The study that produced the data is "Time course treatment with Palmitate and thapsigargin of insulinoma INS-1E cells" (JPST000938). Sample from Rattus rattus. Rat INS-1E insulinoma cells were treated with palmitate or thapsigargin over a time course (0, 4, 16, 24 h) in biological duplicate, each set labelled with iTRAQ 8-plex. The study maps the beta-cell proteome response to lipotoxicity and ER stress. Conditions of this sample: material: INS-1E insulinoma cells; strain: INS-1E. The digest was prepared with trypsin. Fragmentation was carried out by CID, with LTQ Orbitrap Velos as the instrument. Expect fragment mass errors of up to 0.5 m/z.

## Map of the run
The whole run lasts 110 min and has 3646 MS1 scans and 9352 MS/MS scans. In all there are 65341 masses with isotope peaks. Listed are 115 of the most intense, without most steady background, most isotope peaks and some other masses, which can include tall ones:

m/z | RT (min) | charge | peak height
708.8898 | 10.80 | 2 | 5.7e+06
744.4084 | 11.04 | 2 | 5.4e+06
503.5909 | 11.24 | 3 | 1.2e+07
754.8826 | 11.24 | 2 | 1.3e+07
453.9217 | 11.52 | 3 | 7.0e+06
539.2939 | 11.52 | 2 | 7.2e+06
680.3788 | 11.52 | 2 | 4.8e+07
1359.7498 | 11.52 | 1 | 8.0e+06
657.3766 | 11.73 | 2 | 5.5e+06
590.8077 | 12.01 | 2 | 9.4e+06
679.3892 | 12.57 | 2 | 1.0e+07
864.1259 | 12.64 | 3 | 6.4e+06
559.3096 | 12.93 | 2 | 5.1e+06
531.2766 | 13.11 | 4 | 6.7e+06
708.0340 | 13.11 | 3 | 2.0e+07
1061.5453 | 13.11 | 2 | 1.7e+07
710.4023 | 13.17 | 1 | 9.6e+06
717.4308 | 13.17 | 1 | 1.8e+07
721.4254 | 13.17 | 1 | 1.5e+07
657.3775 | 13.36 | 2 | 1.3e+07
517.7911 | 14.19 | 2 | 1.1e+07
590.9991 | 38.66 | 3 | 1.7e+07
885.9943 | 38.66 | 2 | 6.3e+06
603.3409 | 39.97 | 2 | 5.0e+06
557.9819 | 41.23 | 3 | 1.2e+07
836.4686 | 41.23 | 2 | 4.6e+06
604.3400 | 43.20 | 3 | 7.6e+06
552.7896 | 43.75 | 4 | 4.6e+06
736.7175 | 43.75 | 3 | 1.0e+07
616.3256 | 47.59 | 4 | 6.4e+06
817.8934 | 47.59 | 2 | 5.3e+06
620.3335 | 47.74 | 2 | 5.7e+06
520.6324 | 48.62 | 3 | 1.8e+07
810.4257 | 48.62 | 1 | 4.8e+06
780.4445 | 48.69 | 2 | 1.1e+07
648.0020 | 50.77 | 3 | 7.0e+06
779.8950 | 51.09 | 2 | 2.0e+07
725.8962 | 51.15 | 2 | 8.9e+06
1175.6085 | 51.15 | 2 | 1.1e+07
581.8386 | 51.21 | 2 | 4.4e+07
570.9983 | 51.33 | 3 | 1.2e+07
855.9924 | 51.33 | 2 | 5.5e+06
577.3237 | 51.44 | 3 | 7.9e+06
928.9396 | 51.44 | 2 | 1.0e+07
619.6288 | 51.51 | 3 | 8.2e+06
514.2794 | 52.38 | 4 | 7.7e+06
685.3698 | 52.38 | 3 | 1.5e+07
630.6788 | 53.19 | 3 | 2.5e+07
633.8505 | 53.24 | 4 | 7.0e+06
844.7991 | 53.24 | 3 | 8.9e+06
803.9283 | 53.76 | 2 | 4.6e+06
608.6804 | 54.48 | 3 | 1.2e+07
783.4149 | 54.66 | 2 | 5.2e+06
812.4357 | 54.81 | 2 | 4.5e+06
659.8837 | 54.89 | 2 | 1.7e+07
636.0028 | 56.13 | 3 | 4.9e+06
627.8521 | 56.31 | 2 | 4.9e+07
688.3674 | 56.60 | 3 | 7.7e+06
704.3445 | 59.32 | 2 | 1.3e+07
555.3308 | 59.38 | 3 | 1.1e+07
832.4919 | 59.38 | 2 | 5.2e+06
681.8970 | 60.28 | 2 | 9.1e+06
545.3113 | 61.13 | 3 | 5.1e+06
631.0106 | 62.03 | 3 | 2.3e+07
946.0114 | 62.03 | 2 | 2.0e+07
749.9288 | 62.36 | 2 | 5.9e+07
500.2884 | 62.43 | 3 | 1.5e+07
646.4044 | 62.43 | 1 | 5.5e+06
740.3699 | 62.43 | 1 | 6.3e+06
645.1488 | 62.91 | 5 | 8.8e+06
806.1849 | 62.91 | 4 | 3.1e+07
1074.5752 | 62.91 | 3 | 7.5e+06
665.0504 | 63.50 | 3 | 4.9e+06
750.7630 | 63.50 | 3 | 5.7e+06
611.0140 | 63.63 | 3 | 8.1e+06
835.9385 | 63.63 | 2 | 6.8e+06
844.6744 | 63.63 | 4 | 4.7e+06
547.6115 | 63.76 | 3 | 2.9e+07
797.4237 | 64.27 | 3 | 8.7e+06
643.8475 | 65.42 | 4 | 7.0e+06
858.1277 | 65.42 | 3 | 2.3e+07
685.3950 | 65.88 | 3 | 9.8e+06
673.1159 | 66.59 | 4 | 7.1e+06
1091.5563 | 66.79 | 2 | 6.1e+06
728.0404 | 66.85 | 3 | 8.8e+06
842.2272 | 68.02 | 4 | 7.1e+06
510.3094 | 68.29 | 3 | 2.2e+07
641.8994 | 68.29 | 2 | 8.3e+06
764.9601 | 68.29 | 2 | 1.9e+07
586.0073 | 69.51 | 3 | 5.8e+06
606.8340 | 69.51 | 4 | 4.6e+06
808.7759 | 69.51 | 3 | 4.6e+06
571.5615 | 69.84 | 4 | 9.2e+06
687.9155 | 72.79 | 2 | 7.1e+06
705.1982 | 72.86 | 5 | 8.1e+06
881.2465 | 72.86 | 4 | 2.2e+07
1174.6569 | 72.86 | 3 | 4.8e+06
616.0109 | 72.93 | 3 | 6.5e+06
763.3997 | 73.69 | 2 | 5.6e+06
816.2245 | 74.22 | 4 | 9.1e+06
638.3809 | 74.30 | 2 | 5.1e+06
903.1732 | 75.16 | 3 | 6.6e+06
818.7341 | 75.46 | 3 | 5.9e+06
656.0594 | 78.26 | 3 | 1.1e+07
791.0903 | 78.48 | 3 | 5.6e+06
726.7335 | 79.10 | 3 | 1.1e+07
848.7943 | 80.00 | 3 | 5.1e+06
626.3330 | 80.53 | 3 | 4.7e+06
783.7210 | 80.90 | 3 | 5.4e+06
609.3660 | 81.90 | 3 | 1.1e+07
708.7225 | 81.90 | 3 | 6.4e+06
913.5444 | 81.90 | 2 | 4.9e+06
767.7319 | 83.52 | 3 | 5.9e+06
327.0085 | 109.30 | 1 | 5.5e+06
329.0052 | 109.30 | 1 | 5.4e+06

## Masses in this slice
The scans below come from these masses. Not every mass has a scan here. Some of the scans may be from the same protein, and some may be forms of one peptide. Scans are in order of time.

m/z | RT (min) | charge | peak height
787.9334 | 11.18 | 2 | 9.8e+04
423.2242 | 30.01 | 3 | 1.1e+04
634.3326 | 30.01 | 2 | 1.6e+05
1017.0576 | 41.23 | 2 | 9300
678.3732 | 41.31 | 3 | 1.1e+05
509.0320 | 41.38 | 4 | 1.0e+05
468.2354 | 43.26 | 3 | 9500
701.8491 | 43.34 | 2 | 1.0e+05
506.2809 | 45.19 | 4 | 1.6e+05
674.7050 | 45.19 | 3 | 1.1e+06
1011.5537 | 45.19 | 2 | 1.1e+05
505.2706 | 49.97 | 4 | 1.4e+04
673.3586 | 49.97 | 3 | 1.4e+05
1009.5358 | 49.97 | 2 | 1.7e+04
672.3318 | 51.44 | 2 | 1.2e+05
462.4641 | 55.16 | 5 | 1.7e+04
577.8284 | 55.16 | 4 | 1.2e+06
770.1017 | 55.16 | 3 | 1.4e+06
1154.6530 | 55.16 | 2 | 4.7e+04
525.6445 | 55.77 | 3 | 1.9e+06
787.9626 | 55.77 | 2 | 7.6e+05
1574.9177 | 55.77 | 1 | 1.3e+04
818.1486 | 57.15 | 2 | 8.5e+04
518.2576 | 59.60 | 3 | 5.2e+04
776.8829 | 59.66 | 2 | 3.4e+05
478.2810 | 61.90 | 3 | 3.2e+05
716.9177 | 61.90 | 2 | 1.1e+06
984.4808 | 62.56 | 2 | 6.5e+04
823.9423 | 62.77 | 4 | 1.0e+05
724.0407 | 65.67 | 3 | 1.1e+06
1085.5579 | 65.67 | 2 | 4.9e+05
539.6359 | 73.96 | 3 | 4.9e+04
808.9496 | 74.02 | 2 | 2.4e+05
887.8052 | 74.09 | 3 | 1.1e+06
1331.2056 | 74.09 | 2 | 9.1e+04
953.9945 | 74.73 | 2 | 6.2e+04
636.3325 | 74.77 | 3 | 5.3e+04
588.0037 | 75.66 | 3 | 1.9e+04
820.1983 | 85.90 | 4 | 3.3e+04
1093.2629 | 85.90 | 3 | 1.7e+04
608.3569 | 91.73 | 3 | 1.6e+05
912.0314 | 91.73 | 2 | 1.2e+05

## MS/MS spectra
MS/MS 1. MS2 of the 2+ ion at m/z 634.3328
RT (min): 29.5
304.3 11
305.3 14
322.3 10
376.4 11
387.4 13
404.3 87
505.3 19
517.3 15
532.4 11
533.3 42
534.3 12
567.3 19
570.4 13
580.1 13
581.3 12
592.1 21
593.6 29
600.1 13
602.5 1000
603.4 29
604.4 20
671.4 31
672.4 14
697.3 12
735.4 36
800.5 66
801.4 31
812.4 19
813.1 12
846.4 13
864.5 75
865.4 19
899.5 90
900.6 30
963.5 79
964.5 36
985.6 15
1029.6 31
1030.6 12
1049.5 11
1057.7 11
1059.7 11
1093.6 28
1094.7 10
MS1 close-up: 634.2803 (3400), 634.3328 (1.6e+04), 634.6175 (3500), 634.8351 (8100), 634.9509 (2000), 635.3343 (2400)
Leading candidate: [+304.2054]-VEAM[+15.9949]LNDR
Chance of being right: 90%
From: Amyloid beta precursor like protein 2 (Aplp2, P15943, Rattus norvegicus) (or a close relative)
Assigned peaks: 404.3 b1 or y3, 533.3 b2, 534.3 b2 isotope, 735.4 y6, 1093.6 b7, 1094.7 b7 isotope

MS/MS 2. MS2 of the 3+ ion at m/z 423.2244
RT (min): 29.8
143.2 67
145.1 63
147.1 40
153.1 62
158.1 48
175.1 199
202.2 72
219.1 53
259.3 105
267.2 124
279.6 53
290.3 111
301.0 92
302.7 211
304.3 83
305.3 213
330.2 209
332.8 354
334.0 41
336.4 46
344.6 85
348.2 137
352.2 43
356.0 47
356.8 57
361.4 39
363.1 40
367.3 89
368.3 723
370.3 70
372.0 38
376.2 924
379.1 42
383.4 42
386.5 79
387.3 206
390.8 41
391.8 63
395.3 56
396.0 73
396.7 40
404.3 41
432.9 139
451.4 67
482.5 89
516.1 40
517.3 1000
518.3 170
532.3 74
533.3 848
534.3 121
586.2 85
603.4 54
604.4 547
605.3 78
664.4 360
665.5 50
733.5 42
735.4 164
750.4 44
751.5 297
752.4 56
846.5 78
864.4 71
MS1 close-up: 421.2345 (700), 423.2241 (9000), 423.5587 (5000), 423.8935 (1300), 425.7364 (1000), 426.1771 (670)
Leading candidate: [+304.2054]-VEAM[+15.9949]LNDR
Chance of being right: 99%
From: Amyloid beta precursor like protein 2 (Aplp2, P15943, Rattus norvegicus) (or a close relative)
Assigned peaks: 158.1 y1-NH3, 175.1 y1, 259.3 y4++, 267.2 b2++, 290.3 y2, 332.8 y5++, 367.3 b4-H2O++, 368.3 y6++, 376.2 b4++ or a1, 387.3 y3-NH3, 432.9 y7++ or b5++, 517.3 y4, 518.3 y4 isotope, 533.3 b2, 534.3 b2 isotope, 604.4 b3, 605.3 b3 isotope, 664.4 y5, 665.5 y5 isotope, 733.5 b4-H2O, 735.4 y6, 751.5 b4, 752.4 b4 isotope

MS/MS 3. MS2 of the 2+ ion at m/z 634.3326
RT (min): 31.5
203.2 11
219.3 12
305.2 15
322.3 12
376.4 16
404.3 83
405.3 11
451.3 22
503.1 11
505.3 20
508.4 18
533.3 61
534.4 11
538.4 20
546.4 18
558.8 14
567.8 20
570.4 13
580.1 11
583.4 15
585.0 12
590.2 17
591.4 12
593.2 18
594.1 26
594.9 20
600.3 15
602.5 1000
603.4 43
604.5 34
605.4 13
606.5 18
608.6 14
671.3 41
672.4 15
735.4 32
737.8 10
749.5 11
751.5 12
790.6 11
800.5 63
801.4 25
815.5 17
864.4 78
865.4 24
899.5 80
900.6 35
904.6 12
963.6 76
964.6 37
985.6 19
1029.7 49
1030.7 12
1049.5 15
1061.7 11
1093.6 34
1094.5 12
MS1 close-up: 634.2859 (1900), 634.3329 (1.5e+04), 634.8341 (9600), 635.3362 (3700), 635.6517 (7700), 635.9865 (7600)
The same precursor as scan 1, but 2 min later. The peaks in common include scan 1's b2, b7 and y6.
Leading candidate: [+304.2054]-VEAM[+15.9949]LNDR
Chance of being right: 90%
From: Amyloid beta precursor like protein 2 (Aplp2, P15943, Rattus norvegicus) (or a close relative)
Assigned peaks: 404.3 b1 or y3, 533.3 b2, 534.4 b2 isotope, 735.4 y6, 1093.6 b7, 1094.5 b7 isotope

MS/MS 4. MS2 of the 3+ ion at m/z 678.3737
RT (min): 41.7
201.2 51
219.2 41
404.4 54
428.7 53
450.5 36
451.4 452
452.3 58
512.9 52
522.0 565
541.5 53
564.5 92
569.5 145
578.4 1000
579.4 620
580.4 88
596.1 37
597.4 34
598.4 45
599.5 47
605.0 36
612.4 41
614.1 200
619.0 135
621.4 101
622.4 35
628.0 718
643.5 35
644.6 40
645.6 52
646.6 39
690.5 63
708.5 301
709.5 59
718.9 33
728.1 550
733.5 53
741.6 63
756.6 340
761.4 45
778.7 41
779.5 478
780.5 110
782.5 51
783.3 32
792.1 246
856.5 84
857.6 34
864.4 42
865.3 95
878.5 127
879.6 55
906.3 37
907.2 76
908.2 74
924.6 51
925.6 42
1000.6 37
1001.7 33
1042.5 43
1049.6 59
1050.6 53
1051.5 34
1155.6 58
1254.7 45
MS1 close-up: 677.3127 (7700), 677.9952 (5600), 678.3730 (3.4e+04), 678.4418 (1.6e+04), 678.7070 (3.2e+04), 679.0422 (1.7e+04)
Leading candidate: [+304.2054]-VHAEN[+0.9840]GELVAEGAK[+304.2054]
Chance of being right: 98%
From: Dihydropyrimidinase-related protein 5 (Dpysl5, Q9JHU0, Rattus norvegicus)
Assigned peaks: 404.4 b1, 451.4 y1, 452.3 y1 isotope, 522.0 b7++, 541.5 b2, 569.5 b8-H2O++, 578.4 b8++, 579.4 y3, 580.4 y3 isotope, 612.4 b3, 619.0 b9-H2O++, 628.0 b9++, 690.5 y4-H2O, 708.5 y4, 709.5 y4 isotope, 728.1 b11++, 741.6 b4, 756.6 b12++, 779.5 y5, 780.5 y5 isotope, 792.1 b13++, 856.5 b5, 857.6 b5 isotope, 878.5 y6, 879.6 y6 isotope, 1042.5 b7, 1155.6 b8, 1254.7 b9

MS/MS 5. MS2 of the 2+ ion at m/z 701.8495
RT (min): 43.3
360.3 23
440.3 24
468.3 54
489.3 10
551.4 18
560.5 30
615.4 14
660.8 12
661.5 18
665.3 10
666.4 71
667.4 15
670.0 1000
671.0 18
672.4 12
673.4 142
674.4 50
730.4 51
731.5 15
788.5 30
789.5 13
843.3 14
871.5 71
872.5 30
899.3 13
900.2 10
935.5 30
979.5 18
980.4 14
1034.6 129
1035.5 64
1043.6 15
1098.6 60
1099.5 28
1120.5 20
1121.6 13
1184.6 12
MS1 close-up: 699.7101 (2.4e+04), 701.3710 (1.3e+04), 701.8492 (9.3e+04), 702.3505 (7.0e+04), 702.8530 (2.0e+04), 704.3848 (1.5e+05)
Leading candidate: [+304.2054]-YM[+15.9949]DLAENAR
Chance of being right: 99%
From: Cytospin-A (Specc1l, Q2KN99, Rattus norvegicus)
Assigned peaks: 360.3 y3, 440.3 a1, 468.3 b1, 560.5 y5, 673.4 y6, 674.4 y6 isotope, 730.4 b3, 731.5 b3 isotope, 788.5 y7, 789.5 y7 isotope, 935.5 y8, 1043.6 b6

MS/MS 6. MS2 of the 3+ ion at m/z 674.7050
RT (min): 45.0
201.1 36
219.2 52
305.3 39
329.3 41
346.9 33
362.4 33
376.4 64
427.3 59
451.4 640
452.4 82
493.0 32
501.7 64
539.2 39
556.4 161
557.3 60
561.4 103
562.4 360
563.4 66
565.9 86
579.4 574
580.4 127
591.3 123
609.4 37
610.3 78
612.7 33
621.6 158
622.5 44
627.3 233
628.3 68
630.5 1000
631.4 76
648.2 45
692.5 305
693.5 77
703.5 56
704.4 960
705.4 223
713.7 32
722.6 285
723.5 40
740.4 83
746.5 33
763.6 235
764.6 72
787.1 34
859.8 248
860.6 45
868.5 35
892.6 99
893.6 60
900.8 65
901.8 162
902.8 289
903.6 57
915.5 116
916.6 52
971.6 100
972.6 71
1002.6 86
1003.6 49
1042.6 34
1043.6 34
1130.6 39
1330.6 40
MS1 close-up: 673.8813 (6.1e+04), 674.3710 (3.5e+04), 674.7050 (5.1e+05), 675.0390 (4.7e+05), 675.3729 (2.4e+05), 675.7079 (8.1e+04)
Leading candidate: [+304.2054]-GGGDLPNSQEALQK[+304.2054]
Chance of being right: 99%
From: Putative hydrolase DDAH2 (Ddah2, Q6MG60, Rattus norvegicus)
Assigned peaks: 346.9 y3++, 362.4 b1, 451.4 y1, 452.4 y1 isotope, 493.0 b8-H2O++, 561.4 y2-H2O, 562.4 y2-NH3, 565.9 b9++, 579.4 y2, 580.4 y2 isotope, 591.3 b4, 621.6 b10-H2O++, 630.5 b10++, 692.5 y3, 693.5 y3 isotope, 704.4 b5, 705.4 b5 isotope, 722.6 b12++, 746.5 y4-NH3, 763.6 y4, 764.6 y4 isotope, 892.6 y5, 893.6 y5 isotope, 915.5 b7, 916.6 b7 isotope, 1002.6 b8, 1003.6 b8 isotope, 1130.6 b9, 1330.6 b11

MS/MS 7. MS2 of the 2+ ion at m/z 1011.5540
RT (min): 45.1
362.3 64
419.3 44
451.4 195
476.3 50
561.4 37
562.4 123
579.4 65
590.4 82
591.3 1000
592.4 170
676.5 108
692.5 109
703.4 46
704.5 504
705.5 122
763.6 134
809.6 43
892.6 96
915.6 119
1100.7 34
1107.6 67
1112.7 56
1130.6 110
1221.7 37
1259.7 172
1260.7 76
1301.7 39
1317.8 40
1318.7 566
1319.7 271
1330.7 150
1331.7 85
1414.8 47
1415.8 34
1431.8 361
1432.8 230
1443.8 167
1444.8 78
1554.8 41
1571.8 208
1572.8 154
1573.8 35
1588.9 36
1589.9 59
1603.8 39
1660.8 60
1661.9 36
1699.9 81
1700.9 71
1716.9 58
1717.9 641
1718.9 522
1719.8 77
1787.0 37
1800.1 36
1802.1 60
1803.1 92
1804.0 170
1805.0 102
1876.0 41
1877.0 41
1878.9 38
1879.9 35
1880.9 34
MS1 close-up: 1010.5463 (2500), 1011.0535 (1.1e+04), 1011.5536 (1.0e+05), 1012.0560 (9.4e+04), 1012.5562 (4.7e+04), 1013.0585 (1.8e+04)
The same neutral mass as scan 6, at another charge and at about the same time. The peaks in common include scan 6's b7, b9, b11, y1, y2, y3, y4 and y5.
Leading candidate: [+304.2054]-GGGDLPNSQEALQK[+304.2054]
Chance of being right: 99%
From: Putative hydrolase DDAH2 (Ddah2, Q6MG60, Rattus norvegicus)
Assigned peaks: 362.3 b1, 419.3 b2, 451.4 y1, 476.3 b3, 561.4 y2-H2O, 562.4 y2-NH3, 579.4 y2, 591.3 b4, 592.4 b4 isotope, 676.5 a5, 692.5 y3, 704.5 b5, 705.5 b5 isotope, 763.6 y4, 892.6 y5, 915.6 b7, 1107.6 y7, 1112.7 b9-H2O, 1130.6 b9, 1221.7 y8, 1259.7 b10, 1260.7 b10 isotope, 1301.7 y9-NH3, 1318.7 y9, 1319.7 y9 isotope, 1330.7 b11, 1331.7 b11 isotope, 1414.8 y10-NH3, 1431.8 y10, 1432.8 y10 isotope, 1443.8 b12, 1444.8 b12 isotope, 1554.8 b13-NH3, 1571.8 b13, 1572.8 b13 isotope, 1603.8 y12, 1660.8 y13, 1661.9 y13 isotope

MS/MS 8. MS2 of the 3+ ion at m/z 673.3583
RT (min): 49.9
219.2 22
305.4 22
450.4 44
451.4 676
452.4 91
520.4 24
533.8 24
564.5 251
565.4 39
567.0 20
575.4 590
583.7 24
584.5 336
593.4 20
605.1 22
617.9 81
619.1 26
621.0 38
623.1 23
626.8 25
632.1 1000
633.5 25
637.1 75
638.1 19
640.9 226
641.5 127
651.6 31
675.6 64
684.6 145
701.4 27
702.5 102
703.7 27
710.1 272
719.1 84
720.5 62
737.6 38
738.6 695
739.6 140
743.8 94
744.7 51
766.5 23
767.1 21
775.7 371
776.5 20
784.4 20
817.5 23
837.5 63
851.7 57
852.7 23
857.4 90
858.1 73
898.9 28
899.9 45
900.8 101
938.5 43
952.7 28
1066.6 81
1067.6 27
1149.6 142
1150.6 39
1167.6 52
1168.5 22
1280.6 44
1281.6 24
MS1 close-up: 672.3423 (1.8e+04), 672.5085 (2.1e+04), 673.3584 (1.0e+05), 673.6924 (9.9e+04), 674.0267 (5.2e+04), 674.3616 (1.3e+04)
Leading candidate: [+304.2054]-C[+57.0215]QDETQTISSLK[+304.2054]
Chance of being right: 99%
From: Epidermal growth factor receptor substrate 15-like 1 (Eps15l1, A0A8I6A726, Rattus norvegicus)
Assigned peaks: 451.4 y1, 452.4 y1 isotope, 533.8 b6++, 564.5 y2, 575.4 b2-H2O or b7-H2O++, 584.5 b7++, 593.4 b2, 632.1 b8-H2O++, 633.5 y3-H2O, 640.9 b8++, 651.6 y3, 684.6 b9++, 719.1 b10-H2O++, 720.5 y4-H2O, 738.6 y4, 739.6 y4 isotope, 775.7 b11-H2O++, 837.5 b4, 851.7 y5, 852.7 y5 isotope, 938.5 b5, 952.7 y6, 1066.6 b6, 1067.6 b6 isotope, 1149.6 b7-H2O, 1167.6 b7, 1168.5 b7 isotope, 1280.6 b8, 1281.6 b8 isotope

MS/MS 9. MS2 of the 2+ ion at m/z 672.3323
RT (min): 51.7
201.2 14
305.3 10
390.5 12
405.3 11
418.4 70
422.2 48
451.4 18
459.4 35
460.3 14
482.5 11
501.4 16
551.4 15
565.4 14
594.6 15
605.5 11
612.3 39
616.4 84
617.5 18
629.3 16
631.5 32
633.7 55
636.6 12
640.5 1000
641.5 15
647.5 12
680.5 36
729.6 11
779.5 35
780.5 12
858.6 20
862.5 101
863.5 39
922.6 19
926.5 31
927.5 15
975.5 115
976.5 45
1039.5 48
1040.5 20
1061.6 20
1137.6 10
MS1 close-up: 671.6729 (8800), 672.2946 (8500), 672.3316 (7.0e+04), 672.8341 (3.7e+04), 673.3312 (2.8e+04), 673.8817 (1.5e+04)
Leading candidate: [+304.2054]-LM[+15.9949]DLEC[+57.0215]SR
Chance of being right: 65%
Not ruled out: something unlisted 35%
From: Exocyst complex component 3 (Exoc3, Q62825, Rattus norvegicus), if the peptide is right
Assigned peaks: 418.4 b1, 422.2 y3, 680.5 b3, 779.5 y6, 780.5 y6 isotope, 926.5 y7, 927.5 y7 isotope

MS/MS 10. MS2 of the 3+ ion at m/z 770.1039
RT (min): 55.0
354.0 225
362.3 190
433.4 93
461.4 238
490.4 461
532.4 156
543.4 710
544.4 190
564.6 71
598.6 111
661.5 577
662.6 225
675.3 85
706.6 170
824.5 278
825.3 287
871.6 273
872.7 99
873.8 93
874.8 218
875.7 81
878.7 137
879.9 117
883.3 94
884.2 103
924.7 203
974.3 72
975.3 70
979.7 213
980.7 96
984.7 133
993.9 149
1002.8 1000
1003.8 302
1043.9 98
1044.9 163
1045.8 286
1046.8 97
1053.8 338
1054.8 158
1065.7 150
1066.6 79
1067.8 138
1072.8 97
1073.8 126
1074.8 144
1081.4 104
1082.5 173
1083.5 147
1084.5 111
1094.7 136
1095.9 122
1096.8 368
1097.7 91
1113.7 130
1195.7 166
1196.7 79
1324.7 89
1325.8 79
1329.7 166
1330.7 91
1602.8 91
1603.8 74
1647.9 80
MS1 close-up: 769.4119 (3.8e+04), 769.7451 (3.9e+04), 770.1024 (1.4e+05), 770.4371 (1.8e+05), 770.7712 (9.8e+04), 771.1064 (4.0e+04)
Leading candidate: [+304.2054]-GVAEPLLETDTGDK[+304.2054]VR
Chance of being right: 99%
From: Alpha-mannosidase (Man2b1, F7FG85, Rattus norvegicus)
Assigned peaks: 354.0 y3++, 362.3 b1, 433.4 a2, 461.4 b2, 490.4 y6++, 532.4 b3, 598.6 y8++, 661.5 b4, 662.6 b4 isotope, 706.6 y3, 824.5 y12++, 871.6 b6, 872.7 b6 isotope, 878.7 y5, 924.7 y14++, 974.3 y15++, 979.7 y6, 980.7 y6 isotope, 984.7 b7, 1067.8 b15++, 1094.7 y7, 1113.7 b8, 1195.7 y8, 1196.7 y8 isotope, 1324.7 y9, 1325.8 y9 isotope, 1329.7 b10, 1330.7 b10 isotope, 1602.8 b13, 1603.8 b13 isotope, 1647.9 y12

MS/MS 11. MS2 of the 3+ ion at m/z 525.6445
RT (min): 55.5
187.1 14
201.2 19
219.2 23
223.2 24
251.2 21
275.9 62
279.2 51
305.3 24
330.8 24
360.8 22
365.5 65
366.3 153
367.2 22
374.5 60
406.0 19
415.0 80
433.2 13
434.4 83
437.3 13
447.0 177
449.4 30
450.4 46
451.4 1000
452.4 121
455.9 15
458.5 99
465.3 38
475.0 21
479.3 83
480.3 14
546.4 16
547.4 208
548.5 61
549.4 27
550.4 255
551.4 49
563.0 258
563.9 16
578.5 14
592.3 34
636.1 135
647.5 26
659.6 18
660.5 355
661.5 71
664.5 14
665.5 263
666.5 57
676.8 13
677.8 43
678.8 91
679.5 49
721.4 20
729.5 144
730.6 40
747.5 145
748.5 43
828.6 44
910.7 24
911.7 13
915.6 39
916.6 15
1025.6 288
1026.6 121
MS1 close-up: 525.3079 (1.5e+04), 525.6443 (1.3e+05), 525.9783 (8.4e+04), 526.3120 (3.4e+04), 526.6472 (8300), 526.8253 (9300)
Leading candidate: [+304.2054]-EIISYDVK[+304.2054]
Chance of being right: 99%
From: N-acylneuraminate cytidylyltransferase (Cmas, P69060, Rattus norvegicus)
Assigned peaks: 275.9 y2++, 365.5 b4-H2O++, 374.5 b4++, 415.0 y4++, 434.4 b1 or y1-NH3, 447.0 b5-H2O++, 449.4 y5-H2O++, 451.4 y1, 452.4 y1 isotope, 458.5 y5++, 547.4 b2, 548.5 b2 isotope, 550.4 y2, 551.4 y2 isotope, 647.5 y3-H2O, 660.5 b3, 661.5 b3 isotope, 665.5 y3, 666.5 y3 isotope, 729.5 b4-H2O, 730.6 b4-H2O isotope, 747.5 b4, 748.5 b4 isotope, 828.6 y4, 910.7 b5, 911.7 b5 isotope, 915.6 y5, 916.6 y5 isotope, 1025.6 b6, 1026.6 b6 isotope

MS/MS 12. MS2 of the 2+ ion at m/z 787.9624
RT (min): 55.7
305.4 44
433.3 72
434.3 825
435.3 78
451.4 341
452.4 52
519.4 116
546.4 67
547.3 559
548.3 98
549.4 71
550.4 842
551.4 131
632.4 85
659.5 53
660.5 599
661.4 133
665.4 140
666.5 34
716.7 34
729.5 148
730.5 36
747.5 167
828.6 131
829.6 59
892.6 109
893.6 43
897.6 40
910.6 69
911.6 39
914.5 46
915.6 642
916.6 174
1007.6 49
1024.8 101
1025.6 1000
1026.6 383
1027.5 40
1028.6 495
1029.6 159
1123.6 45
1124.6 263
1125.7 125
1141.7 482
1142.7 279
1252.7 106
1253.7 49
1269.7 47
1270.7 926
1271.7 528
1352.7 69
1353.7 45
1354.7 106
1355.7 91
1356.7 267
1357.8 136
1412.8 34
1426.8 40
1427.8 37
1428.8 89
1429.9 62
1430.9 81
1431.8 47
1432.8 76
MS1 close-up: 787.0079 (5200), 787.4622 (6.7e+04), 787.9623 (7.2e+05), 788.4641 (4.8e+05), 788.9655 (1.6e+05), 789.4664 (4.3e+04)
Same neutral mass as scan 11, at another charge and at about the same time. The peaks in common include scan 11's b4, b5, b6, y1, y2, y3, y4 and y5.
Leading candidate: [+304.2054]-EIISYDVK[+304.2054]
Chance of being right: 99%
From: N-acylneuraminate cytidylyltransferase (Cmas, P69060, Rattus norvegicus)
Assigned peaks: 433.3 y1-H2O, 434.3 b1, 435.3 b1 isotope, 451.4 y1, 452.4 y1 isotope, 519.4 a2, 547.3 b2, 548.3 b2 isotope, 550.4 y2, 551.4 y2 isotope, 632.4 a3, 660.5 b3, 661.4 b3 isotope, 665.4 y3, 666.5 y3 isotope, 729.5 b4-H2O, 747.5 b4, 828.6 y4, 829.6 y4 isotope, 892.6 b5-H2O, 893.6 b5-H2O isotope, 897.6 y5-H2O, 910.6 b5, 911.6 b5 isotope, 915.6 y5, 916.6 y5 isotope, 1007.6 b6-H2O, 1025.6 b6, 1026.6 b6 isotope, 1028.6 y6, 1029.6 y6 isotope, 1123.6 y7-H2O, 1124.6 b7, 1125.7 b7 isotope, 1141.7 y7, 1142.7 y7 isotope

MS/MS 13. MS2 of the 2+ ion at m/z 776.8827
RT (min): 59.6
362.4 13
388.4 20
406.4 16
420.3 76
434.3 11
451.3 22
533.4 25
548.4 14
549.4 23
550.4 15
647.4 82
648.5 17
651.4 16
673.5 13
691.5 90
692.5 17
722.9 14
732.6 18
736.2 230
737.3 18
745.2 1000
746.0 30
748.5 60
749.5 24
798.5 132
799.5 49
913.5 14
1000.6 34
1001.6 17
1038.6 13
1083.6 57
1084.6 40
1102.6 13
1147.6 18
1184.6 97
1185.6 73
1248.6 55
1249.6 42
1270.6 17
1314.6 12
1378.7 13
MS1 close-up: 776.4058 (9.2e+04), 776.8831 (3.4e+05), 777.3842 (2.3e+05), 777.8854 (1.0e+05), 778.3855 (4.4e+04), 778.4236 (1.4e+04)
Leading candidate: [+304.2054]-TM[+15.9949]SDFTVFER
Chance of being right: 90%
From: Meiosis regulator for oocyte development (Mios, D3Z9C0, Rattus norvegicus)
Assigned peaks: 406.4 b1, 451.3 y3, 533.4 y4-NH3, 798.5 y6, 799.5 y6 isotope, 1000.6 y8, 1001.6 y8 isotope, 1102.6 b7

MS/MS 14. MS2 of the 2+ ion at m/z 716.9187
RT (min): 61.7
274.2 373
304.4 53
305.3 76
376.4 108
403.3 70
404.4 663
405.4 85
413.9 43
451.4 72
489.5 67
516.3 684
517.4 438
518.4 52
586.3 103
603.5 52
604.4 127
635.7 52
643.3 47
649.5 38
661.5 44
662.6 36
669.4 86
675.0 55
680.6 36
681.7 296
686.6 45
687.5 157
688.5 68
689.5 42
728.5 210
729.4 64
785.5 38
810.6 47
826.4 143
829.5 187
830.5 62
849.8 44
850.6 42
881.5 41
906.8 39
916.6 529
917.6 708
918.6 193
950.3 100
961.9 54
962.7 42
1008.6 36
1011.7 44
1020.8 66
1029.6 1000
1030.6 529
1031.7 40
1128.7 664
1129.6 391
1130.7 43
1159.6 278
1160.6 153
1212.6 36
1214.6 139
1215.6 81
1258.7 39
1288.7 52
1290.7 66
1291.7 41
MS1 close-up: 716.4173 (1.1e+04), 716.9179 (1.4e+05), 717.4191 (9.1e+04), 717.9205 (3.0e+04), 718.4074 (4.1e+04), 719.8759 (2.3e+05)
Leading candidate: [+304.2054]-VLSTPDLEVR
Chance of being right: 99%
From: Coatomer subunit beta (Copb1, P23514, Rattus norvegicus)
Assigned peaks: 274.2 y2, 376.4 a1, 403.3 y3, 404.4 b1, 405.4 b1 isotope, 489.5 a2, 516.3 y4, 604.4 b3, 687.5 b4-H2O, 728.5 y6, 729.4 y6 isotope, 829.5 y7, 830.5 y7 isotope, 916.6 y8, 917.6 b6, 918.6 b6 isotope, 1011.7 y9-H2O, 1029.6 y9, 1159.6 b8, 1160.6 b8 isotope, 1258.7 b9

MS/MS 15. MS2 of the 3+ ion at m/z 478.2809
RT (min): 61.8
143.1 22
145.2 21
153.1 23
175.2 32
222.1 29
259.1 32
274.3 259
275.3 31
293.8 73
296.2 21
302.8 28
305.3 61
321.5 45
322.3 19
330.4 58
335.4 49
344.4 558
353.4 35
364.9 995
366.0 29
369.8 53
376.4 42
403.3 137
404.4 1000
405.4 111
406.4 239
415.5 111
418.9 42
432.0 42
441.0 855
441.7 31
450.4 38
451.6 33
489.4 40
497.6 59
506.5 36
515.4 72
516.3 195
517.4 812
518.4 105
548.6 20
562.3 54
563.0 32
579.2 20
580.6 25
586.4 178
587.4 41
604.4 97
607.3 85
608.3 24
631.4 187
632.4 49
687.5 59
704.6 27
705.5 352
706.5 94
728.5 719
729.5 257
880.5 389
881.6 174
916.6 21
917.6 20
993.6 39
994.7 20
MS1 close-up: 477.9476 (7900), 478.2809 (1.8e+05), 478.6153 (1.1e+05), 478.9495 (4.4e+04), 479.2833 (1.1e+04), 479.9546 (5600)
The same neutral mass as scan 14, in a different charge state and at about the same time. Shared peaks include that scan's b1, b3, y2, y3, y4, y6 and y8.
Leading candidate: [+304.2054]-VLSTPDLEVR
Chance of being right: 99%
From: Coatomer subunit beta (Copb1, P23514, Rattus norvegicus)
Assigned peaks: 175.2 y1, 274.3 y2, 364.9 y6++, 376.4 a1, 403.3 y3, 404.4 b1, 405.4 b1 isotope, 406.4 y7-H2O++, 415.5 y7++, 489.4 a2, 515.4 y9++, 516.3 y4, 517.4 b2, 518.4 b2 isotope, 580.6 b8++, 586.4 b3-H2O, 587.4 b3-H2O isotope, 604.4 b3, 631.4 y5, 632.4 y5 isotope, 687.5 b4-H2O, 705.5 b4, 706.5 b4 isotope, 728.5 y6, 729.5 y6 isotope, 916.6 y8

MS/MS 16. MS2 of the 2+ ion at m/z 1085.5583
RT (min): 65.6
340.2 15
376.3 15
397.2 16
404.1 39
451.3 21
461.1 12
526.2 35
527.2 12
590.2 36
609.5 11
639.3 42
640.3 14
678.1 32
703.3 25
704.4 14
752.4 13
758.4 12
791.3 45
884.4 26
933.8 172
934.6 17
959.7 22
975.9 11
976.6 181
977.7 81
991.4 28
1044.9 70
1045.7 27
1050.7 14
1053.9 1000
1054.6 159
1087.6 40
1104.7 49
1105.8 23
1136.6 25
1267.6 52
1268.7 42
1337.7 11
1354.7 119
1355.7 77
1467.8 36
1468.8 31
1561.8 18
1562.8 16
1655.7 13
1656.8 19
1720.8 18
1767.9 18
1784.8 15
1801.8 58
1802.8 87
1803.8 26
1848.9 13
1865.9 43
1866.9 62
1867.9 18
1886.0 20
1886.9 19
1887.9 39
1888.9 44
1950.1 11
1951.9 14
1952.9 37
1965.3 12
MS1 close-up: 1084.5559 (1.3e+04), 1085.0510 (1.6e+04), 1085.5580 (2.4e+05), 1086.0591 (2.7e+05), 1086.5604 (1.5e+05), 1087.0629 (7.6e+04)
Leading candidate: [+42.0106]-M[+15.9949]DVGELLSYQPNRGTK[+304.2054]
Chance of being right: 99%
From: Beta-catenin-like protein 1 (Ctnnbl1, Q4V8K2, Rattus norvegicus)
Assigned peaks: 404.1 b3, 451.3 y1, 461.1 b4, 590.2 b5, 678.1 y9++, 703.3 b6, 704.4 b6 isotope, 933.8 y14++, 959.7 y6-NH3, 976.6 y6, 977.7 y6 isotope, 1087.6 y7-NH3, 1104.7 y7, 1105.8 y7 isotope, 1267.6 y8, 1268.7 y8 isotope, 1354.7 y9, 1355.7 y9 isotope, 1467.8 y10, 1468.8 y10 isotope, 1865.9 y14

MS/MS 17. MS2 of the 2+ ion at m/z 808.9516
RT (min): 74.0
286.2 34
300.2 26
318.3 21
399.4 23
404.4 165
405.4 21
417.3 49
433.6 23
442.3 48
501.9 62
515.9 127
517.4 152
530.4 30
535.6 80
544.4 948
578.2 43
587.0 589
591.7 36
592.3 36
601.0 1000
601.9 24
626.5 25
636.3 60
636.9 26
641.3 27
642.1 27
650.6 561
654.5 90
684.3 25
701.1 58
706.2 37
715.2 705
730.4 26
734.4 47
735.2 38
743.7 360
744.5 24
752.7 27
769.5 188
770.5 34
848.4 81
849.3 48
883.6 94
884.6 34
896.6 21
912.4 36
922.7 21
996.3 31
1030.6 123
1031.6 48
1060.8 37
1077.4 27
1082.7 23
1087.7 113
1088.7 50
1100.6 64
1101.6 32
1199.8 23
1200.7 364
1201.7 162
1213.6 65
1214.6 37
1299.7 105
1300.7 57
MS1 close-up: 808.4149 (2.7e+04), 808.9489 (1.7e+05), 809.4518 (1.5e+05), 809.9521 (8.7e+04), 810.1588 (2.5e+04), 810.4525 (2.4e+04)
Leading candidate: [+304.2054]-VIHDNFGIVEGL
Chance of being right: 99%
From: Glyceraldehyde-3-phosphate dehydrogenase (Gapdh, P04797, Rattus norvegicus)
Assigned peaks: 300.2 y3-H2O, 318.3 y3, 404.4 b1, 405.4 b1 isotope, 417.3 y4, 515.9 b6++, 517.4 b2, 530.4 y5, 535.6 b7-H2O++, 544.4 b7++, 601.0 b8++, 626.5 a3, 650.6 b9++, 654.5 b3, 715.2 b10++, 734.4 y7, 743.7 b11++, 769.5 b4, 770.5 b4 isotope, 848.4 y8, 849.3 y8 isotope, 883.6 b5, 884.6 b5 isotope, 1030.6 b6, 1031.6 b6 isotope, 1087.7 b7, 1088.7 b7 isotope, 1100.6 y10, 1101.6 y10 isotope, 1200.7 b8, 1201.7 b8 isotope, 1213.6 y11, 1214.6 y11 isotope, 1299.7 b9, 1300.7 b9 isotope

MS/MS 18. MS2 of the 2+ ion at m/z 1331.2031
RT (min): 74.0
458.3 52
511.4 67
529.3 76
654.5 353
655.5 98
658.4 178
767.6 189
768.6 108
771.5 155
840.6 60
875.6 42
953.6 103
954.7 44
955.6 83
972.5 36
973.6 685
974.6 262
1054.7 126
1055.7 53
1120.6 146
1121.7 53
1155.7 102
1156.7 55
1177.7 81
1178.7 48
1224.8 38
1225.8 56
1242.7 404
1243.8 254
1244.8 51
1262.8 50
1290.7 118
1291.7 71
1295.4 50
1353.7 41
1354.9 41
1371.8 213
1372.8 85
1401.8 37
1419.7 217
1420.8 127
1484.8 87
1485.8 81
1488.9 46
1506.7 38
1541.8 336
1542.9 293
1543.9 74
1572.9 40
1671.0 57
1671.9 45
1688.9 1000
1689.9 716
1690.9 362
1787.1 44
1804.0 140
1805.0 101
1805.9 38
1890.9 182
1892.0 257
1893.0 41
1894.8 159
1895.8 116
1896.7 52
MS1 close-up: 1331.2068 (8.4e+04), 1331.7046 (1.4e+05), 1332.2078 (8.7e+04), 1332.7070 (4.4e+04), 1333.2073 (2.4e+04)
Leading candidate: [+304.2054]-SHELSDFGLESTTGEIPVVAIR
Chance of being right: 99%
From: Protein disulfide-isomerase A3 (Pdia3, P11598, Rattus norvegicus)
Assigned peaks: 458.3 y4, 511.4 b2-H2O, 529.3 b2, 654.5 y6, 655.5 y6 isotope, 658.4 b3, 767.6 y7, 768.6 y7 isotope, 771.5 b4, 840.6 b5-H2O, 953.6 y9, 954.7 y9 isotope, 955.6 b6-H2O, 973.6 b6, 974.6 b6 isotope, 1054.7 y10, 1055.7 y10 isotope, 1120.6 b7, 1121.7 b7 isotope, 1155.7 y11, 1156.7 y11 isotope, 1177.7 b8, 1178.7 b8 isotope, 1224.8 y12-H2O, 1225.8 y12-NH3, 1242.7 y12, 1243.8 y12 isotope, 1262.8 a9, 1290.7 b9, 1291.7 b9 isotope, 1353.7 y13-H2O, 1371.8 y13, 1372.8 y13 isotope, 1401.8 b10-H2O, 1419.7 b10, 1420.8 b10 isotope, 1484.8 y14, 1485.8 y14 isotope, 1488.9 b11-H2O, 1506.7 b11, 1541.8 y15, 1542.9 y15 isotope, 1671.0 y16-H2O, 1688.9 y16, 1689.9 y16 isotope, 1787.1 y17-NH3, 1804.0 y17, 1805.0 y17 isotope, 1890.9 y18, 1892.0 y18 isotope, 1894.8 b15, 1895.8 b15 isotope

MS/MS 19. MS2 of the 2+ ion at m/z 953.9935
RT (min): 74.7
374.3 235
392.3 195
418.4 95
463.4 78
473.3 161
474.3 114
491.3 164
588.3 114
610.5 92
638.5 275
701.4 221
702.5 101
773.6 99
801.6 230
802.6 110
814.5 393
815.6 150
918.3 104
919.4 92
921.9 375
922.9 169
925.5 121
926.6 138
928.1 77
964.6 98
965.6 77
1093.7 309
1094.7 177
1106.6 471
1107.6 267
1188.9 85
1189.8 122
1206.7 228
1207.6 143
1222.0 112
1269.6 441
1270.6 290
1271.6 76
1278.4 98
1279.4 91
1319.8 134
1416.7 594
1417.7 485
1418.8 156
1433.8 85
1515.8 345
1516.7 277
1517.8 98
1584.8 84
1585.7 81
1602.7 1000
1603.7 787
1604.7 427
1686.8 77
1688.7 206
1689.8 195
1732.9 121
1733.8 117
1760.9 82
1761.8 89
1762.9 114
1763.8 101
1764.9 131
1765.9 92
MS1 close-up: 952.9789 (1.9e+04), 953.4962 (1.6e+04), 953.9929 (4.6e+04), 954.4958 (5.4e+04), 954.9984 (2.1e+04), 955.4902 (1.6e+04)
Leading candidate: [+304.2054]-SVFYYEILNSPDR
Chance of being right: 99%
From: 14-3-3 protein epsilon (Ywhae, P62260, Rattus norvegicus)
Assigned peaks: 392.3 b1, 463.4 a2, 473.3 b2-H2O, 474.3 y4, 491.3 b2, 588.3 y5, 610.5 a3, 638.5 b3, 701.4 y6, 702.5 y6 isotope, 773.6 a4, 801.6 b4, 802.6 b4 isotope, 814.5 y7, 815.6 y7 isotope, 925.5 y8-H2O, 964.6 b5, 1093.7 b6, 1094.7 b6 isotope, 1106.6 y9, 1107.6 y9 isotope, 1206.7 b7, 1207.6 b7 isotope, 1269.6 y10, 1270.6 y10 isotope, 1319.8 b8, 1416.7 y11, 1417.7 y11 isotope, 1433.8 b9, 1515.8 y12, 1516.7 y12 isotope, 1732.9 b12, 1733.8 b12 isotope

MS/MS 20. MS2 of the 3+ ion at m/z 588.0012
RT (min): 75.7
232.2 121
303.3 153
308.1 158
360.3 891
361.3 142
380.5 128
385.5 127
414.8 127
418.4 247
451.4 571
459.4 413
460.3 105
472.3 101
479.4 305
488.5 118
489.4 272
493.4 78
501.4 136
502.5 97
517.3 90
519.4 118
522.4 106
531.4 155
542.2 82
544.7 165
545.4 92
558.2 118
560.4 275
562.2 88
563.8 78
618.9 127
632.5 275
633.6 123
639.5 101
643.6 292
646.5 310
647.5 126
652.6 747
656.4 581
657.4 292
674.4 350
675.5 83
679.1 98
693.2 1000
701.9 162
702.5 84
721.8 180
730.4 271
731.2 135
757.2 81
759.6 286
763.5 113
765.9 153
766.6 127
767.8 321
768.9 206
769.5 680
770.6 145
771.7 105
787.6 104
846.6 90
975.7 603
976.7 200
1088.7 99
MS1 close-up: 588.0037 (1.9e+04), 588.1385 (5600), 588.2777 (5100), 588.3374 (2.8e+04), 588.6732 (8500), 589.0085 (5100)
Leading candidate: [+304.2054]-LLDISELNTVGAGR
Chance of being right: 99%
From: Wolf-Hirschhorn syndrome candidate 2 (Human) (Nelfa, Q5U2N1, Rattus norvegicus)
Assigned peaks: 232.2 y2, 303.3 y3, 360.3 y4, 361.3 y4 isotope, 418.4 b1, 459.4 y5, 460.3 y5 isotope, 493.4 y10-H2O++, 531.4 b2, 560.4 y6, 643.6 b9-H2O++, 646.5 b3, 647.5 b3 isotope, 652.6 b9++, 674.4 y7, 675.5 y7 isotope, 693.2 b10-H2O++, 730.4 b11++, 759.6 b4, 787.6 y8, 846.6 b5, 975.7 b6, 976.7 b6 isotope, 1088.7 b7

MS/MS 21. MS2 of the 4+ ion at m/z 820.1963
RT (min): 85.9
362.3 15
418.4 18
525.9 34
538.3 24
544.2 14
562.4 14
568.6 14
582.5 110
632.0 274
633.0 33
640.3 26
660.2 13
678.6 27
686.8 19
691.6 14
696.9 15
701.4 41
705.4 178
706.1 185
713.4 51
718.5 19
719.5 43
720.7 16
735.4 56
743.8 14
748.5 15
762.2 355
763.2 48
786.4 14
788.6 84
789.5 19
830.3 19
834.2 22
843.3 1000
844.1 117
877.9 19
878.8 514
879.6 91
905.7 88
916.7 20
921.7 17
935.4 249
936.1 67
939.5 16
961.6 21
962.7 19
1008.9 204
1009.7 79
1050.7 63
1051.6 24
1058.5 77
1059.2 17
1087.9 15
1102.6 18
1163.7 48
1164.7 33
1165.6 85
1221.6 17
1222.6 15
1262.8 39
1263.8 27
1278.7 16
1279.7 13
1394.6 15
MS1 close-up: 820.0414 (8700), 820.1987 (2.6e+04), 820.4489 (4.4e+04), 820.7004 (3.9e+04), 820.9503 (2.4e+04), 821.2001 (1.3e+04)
Leading candidate: [+304.2054]-TAELSPFIVFIAPTDQGAETEALRQLR
Chance of being right: 90%
From: 55 kDa erythrocyte membrane protein (Mpp1, Q6F6B2, Rattus norvegicus)
Assigned peaks: 582.5 b8++, 632.0 b9++, 701.4 b4-H2O, 705.4 b10++, 706.1 y19+++, 719.5 b4, 720.7 b4 isotope, 762.2 b11++, 788.6 b5-H2O, 789.5 b5-H2O isotope, 843.3 y15++, 878.8 y16++, 935.4 y17++, 1008.9 y18++, 1050.7 b7, 1051.6 b7 isotope, 1058.5 y19++, 1163.7 b8, 1164.7 b8 isotope, 1262.8 b9, 1263.8 b9 isotope

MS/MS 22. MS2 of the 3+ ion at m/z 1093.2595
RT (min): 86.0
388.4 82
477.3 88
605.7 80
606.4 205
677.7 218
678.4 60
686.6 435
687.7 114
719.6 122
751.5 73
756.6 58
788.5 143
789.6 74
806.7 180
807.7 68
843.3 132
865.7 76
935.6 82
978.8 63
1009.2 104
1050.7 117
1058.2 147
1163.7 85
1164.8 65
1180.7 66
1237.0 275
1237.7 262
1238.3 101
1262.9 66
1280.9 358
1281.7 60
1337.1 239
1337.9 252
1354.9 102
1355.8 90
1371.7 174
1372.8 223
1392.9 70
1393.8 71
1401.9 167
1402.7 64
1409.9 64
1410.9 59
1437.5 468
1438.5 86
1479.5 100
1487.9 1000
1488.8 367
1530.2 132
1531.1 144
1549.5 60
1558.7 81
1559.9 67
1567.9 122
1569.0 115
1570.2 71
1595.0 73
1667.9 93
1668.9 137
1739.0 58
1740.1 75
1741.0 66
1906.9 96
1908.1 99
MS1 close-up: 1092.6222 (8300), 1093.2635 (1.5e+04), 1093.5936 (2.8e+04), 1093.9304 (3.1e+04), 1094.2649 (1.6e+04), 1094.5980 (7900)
Same neutral mass as scan 21, at another charge and at about the same time. The peaks in common include scan 21's b4, b7, b8, b9, y15++ and y19++.
Leading candidate: [+304.2054]-TAELSPFIVFIAPTDQGAETEALRQLR
Chance of being right: 90%
From: 55 kDa erythrocyte membrane protein (Mpp1, Q6F6B2, Rattus norvegicus)
Assigned peaks: 477.3 b2, 606.4 b3, 686.6 y12++, 719.6 b4, 756.6 y6, 788.5 b5-H2O, 789.6 b5-H2O isotope, 806.7 b5, 807.7 b5 isotope, 843.3 y15++, 1050.7 b7, 1058.2 y19++, 1163.7 b8, 1164.8 b8 isotope, 1237.0 y22++, 1262.9 b9, 1337.1 y24++, 1354.9 y12-NH3, 1355.8 y12-NH3 isotope, 1371.7 y12, 1409.9 b10, 1410.9 b10 isotope, 1667.9 y15-NH3, 1739.0 y16-NH3, 1740.1 y16-NH3 isotope, 1906.9 b15, 1908.1 b15 isotope

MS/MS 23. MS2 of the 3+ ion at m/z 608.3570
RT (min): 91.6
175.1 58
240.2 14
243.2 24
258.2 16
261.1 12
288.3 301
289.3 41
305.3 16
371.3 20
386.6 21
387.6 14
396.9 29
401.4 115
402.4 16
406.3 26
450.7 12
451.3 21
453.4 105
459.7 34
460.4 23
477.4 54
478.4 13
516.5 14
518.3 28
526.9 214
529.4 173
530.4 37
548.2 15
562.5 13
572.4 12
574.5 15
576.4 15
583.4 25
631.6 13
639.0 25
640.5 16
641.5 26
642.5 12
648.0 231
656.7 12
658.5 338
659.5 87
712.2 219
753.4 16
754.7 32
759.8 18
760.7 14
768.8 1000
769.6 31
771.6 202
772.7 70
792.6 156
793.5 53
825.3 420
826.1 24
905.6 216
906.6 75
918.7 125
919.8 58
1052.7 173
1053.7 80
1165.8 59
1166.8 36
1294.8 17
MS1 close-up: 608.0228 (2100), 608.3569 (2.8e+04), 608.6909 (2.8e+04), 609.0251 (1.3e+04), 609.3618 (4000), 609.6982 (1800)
Leading candidate: [+304.2054]-TALSDLFLEQLLR
Chance of being right: 99%
From: 55 kDa erythrocyte membrane protein (Mpp1, Q6F6B2, Rattus norvegicus)
Assigned peaks: 175.1 y1, 288.3 y2, 386.6 y6++, 401.4 y3, 402.4 y3 isotope, 406.3 b1, 453.4 b6++, 477.4 b2, 478.4 b2 isotope, 526.9 b7++, 529.4 y4, 530.4 y4 isotope, 583.4 b8++, 639.0 b9-H2O++, 641.5 y5-NH3, 642.5 y5-NH3 isotope, 648.0 b9++, 658.5 y5, 712.2 b10++, 768.8 b11++, 771.6 y6, 772.7 y6 isotope, 792.6 b5, 793.5 b5 isotope, 825.3 b12++, 905.6 b6, 906.6 b6 isotope, 918.7 y7, 919.8 y7 isotope, 1052.7 b7, 1053.7 b7 isotope, 1165.8 b8, 1166.8 b8 isotope, 1294.8 b9

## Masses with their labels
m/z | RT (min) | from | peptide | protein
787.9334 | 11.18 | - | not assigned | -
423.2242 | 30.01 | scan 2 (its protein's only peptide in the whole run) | [+304.2054]-VEAM[+15.9949]LNDR | Aplp2 (or a close relative) (rests on one peptide)
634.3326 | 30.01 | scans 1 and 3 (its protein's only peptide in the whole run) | [+304.2054]-VEAM[+15.9949]LNDR | Aplp2 (or a close relative) (rests on one peptide)
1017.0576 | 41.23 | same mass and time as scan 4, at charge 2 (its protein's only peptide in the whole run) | [+304.2054]-VHAEN[+0.9840]GELVAEGAK[+304.2054] | Dpysl5 (rests on one peptide)
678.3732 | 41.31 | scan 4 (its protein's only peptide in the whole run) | [+304.2054]-VHAEN[+0.9840]GELVAEGAK[+304.2054] | Dpysl5 (rests on one peptide)
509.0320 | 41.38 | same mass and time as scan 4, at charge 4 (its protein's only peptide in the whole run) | [+304.2054]-VHAEN[+0.9840]GELVAEGAK[+304.2054] | Dpysl5 (rests on one peptide)
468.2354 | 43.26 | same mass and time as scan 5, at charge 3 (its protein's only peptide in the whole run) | [+304.2054]-YM[+15.9949]DLAENAR | Specc1l (rests on one peptide)
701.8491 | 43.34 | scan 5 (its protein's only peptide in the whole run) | [+304.2054]-YM[+15.9949]DLAENAR | Specc1l (rests on one peptide)
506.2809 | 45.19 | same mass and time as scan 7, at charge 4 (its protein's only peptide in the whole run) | [+304.2054]-GGGDLPNSQEALQK[+304.2054] | Ddah2 (rests on one peptide)
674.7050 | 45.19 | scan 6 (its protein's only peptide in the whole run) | [+304.2054]-GGGDLPNSQEALQK[+304.2054] | Ddah2 (rests on one peptide)
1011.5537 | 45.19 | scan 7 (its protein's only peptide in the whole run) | [+304.2054]-GGGDLPNSQEALQK[+304.2054] | Ddah2 (rests on one peptide)
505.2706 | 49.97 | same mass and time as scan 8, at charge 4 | [+304.2054]-C[+57.0215]QDETQTISSLK[+304.2054] | Eps15l1
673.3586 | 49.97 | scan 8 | [+304.2054]-C[+57.0215]QDETQTISSLK[+304.2054] | Eps15l1
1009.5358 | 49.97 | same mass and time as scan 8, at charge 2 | [+304.2054]-C[+57.0215]QDETQTISSLK[+304.2054] | Eps15l1
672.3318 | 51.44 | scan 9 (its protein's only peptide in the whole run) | [+304.2054]-LM[+15.9949]DLEC[+57.0215]SR (uncertain) | Exoc3, if the peptide is right (rests on one peptide)
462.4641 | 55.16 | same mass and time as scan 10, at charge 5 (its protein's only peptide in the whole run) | [+304.2054]-GVAEPLLETDTGDK[+304.2054]VR | Man2b1 (rests on one peptide)
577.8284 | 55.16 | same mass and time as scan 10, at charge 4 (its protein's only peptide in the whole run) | [+304.2054]-GVAEPLLETDTGDK[+304.2054]VR | Man2b1 (rests on one peptide)
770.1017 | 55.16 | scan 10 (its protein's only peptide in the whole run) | [+304.2054]-GVAEPLLETDTGDK[+304.2054]VR | Man2b1 (rests on one peptide)
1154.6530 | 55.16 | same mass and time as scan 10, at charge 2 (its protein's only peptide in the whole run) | [+304.2054]-GVAEPLLETDTGDK[+304.2054]VR | Man2b1 (rests on one peptide)
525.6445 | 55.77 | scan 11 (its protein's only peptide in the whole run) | [+304.2054]-EIISYDVK[+304.2054] | Cmas (rests on one peptide)
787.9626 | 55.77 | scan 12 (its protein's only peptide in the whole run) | [+304.2054]-EIISYDVK[+304.2054] | Cmas (rests on one peptide)
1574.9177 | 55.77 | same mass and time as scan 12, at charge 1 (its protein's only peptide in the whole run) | [+304.2054]-EIISYDVK[+304.2054] | Cmas (rests on one peptide)
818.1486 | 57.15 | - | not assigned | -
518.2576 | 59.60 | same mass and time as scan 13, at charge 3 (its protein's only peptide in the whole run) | [+304.2054]-TM[+15.9949]SDFTVFER | Mios (rests on one peptide)
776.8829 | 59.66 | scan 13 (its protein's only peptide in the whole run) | [+304.2054]-TM[+15.9949]SDFTVFER | Mios (rests on one peptide)
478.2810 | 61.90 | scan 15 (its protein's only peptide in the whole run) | [+304.2054]-VLSTPDLEVR | Copb1 (rests on one peptide)
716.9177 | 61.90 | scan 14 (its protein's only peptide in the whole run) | [+304.2054]-VLSTPDLEVR | Copb1 (rests on one peptide)
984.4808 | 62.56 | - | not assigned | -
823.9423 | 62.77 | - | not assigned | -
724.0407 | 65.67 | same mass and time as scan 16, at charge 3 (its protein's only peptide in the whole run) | [+42.0106]-M[+15.9949]DVGELLSYQPNRGTK[+304.2054] | Ctnnbl1 (rests on one peptide)
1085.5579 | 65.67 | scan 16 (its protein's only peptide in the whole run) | [+42.0106]-M[+15.9949]DVGELLSYQPNRGTK[+304.2054] | Ctnnbl1 (rests on one peptide)
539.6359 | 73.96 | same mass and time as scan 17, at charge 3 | [+304.2054]-VIHDNFGIVEGL | Gapdh
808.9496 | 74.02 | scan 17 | [+304.2054]-VIHDNFGIVEGL | Gapdh
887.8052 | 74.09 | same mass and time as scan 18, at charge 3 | [+304.2054]-SHELSDFGLESTTGEIPVVAIR | Pdia3
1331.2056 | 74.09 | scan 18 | [+304.2054]-SHELSDFGLESTTGEIPVVAIR | Pdia3
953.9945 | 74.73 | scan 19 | [+304.2054]-SVFYYEILNSPDR | Ywhae
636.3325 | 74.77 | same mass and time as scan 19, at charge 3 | [+304.2054]-SVFYYEILNSPDR | Ywhae
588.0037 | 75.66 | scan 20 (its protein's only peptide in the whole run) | [+304.2054]-LLDISELNTVGAGR | Nelfa (rests on one peptide)
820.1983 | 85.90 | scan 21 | [+304.2054]-TAELSPFIVFIAPTDQGAETEALRQLR | Mpp1
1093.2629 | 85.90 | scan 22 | [+304.2054]-TAELSPFIVFIAPTDQGAETEALRQLR | Mpp1
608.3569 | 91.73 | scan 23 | [+304.2054]-TALSDLFLEQLLR | Mpp1
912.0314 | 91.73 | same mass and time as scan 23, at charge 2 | [+304.2054]-TALSDLFLEQLLR | Mpp1

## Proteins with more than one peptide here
- Scans 21, 22 and 23: 2 peptides of 55 kDa erythrocyte membrane protein (Mpp1, Q6F6B2, Rattus norvegicus). These scans cover residues 21-33 and 391-417 of its 467 residues.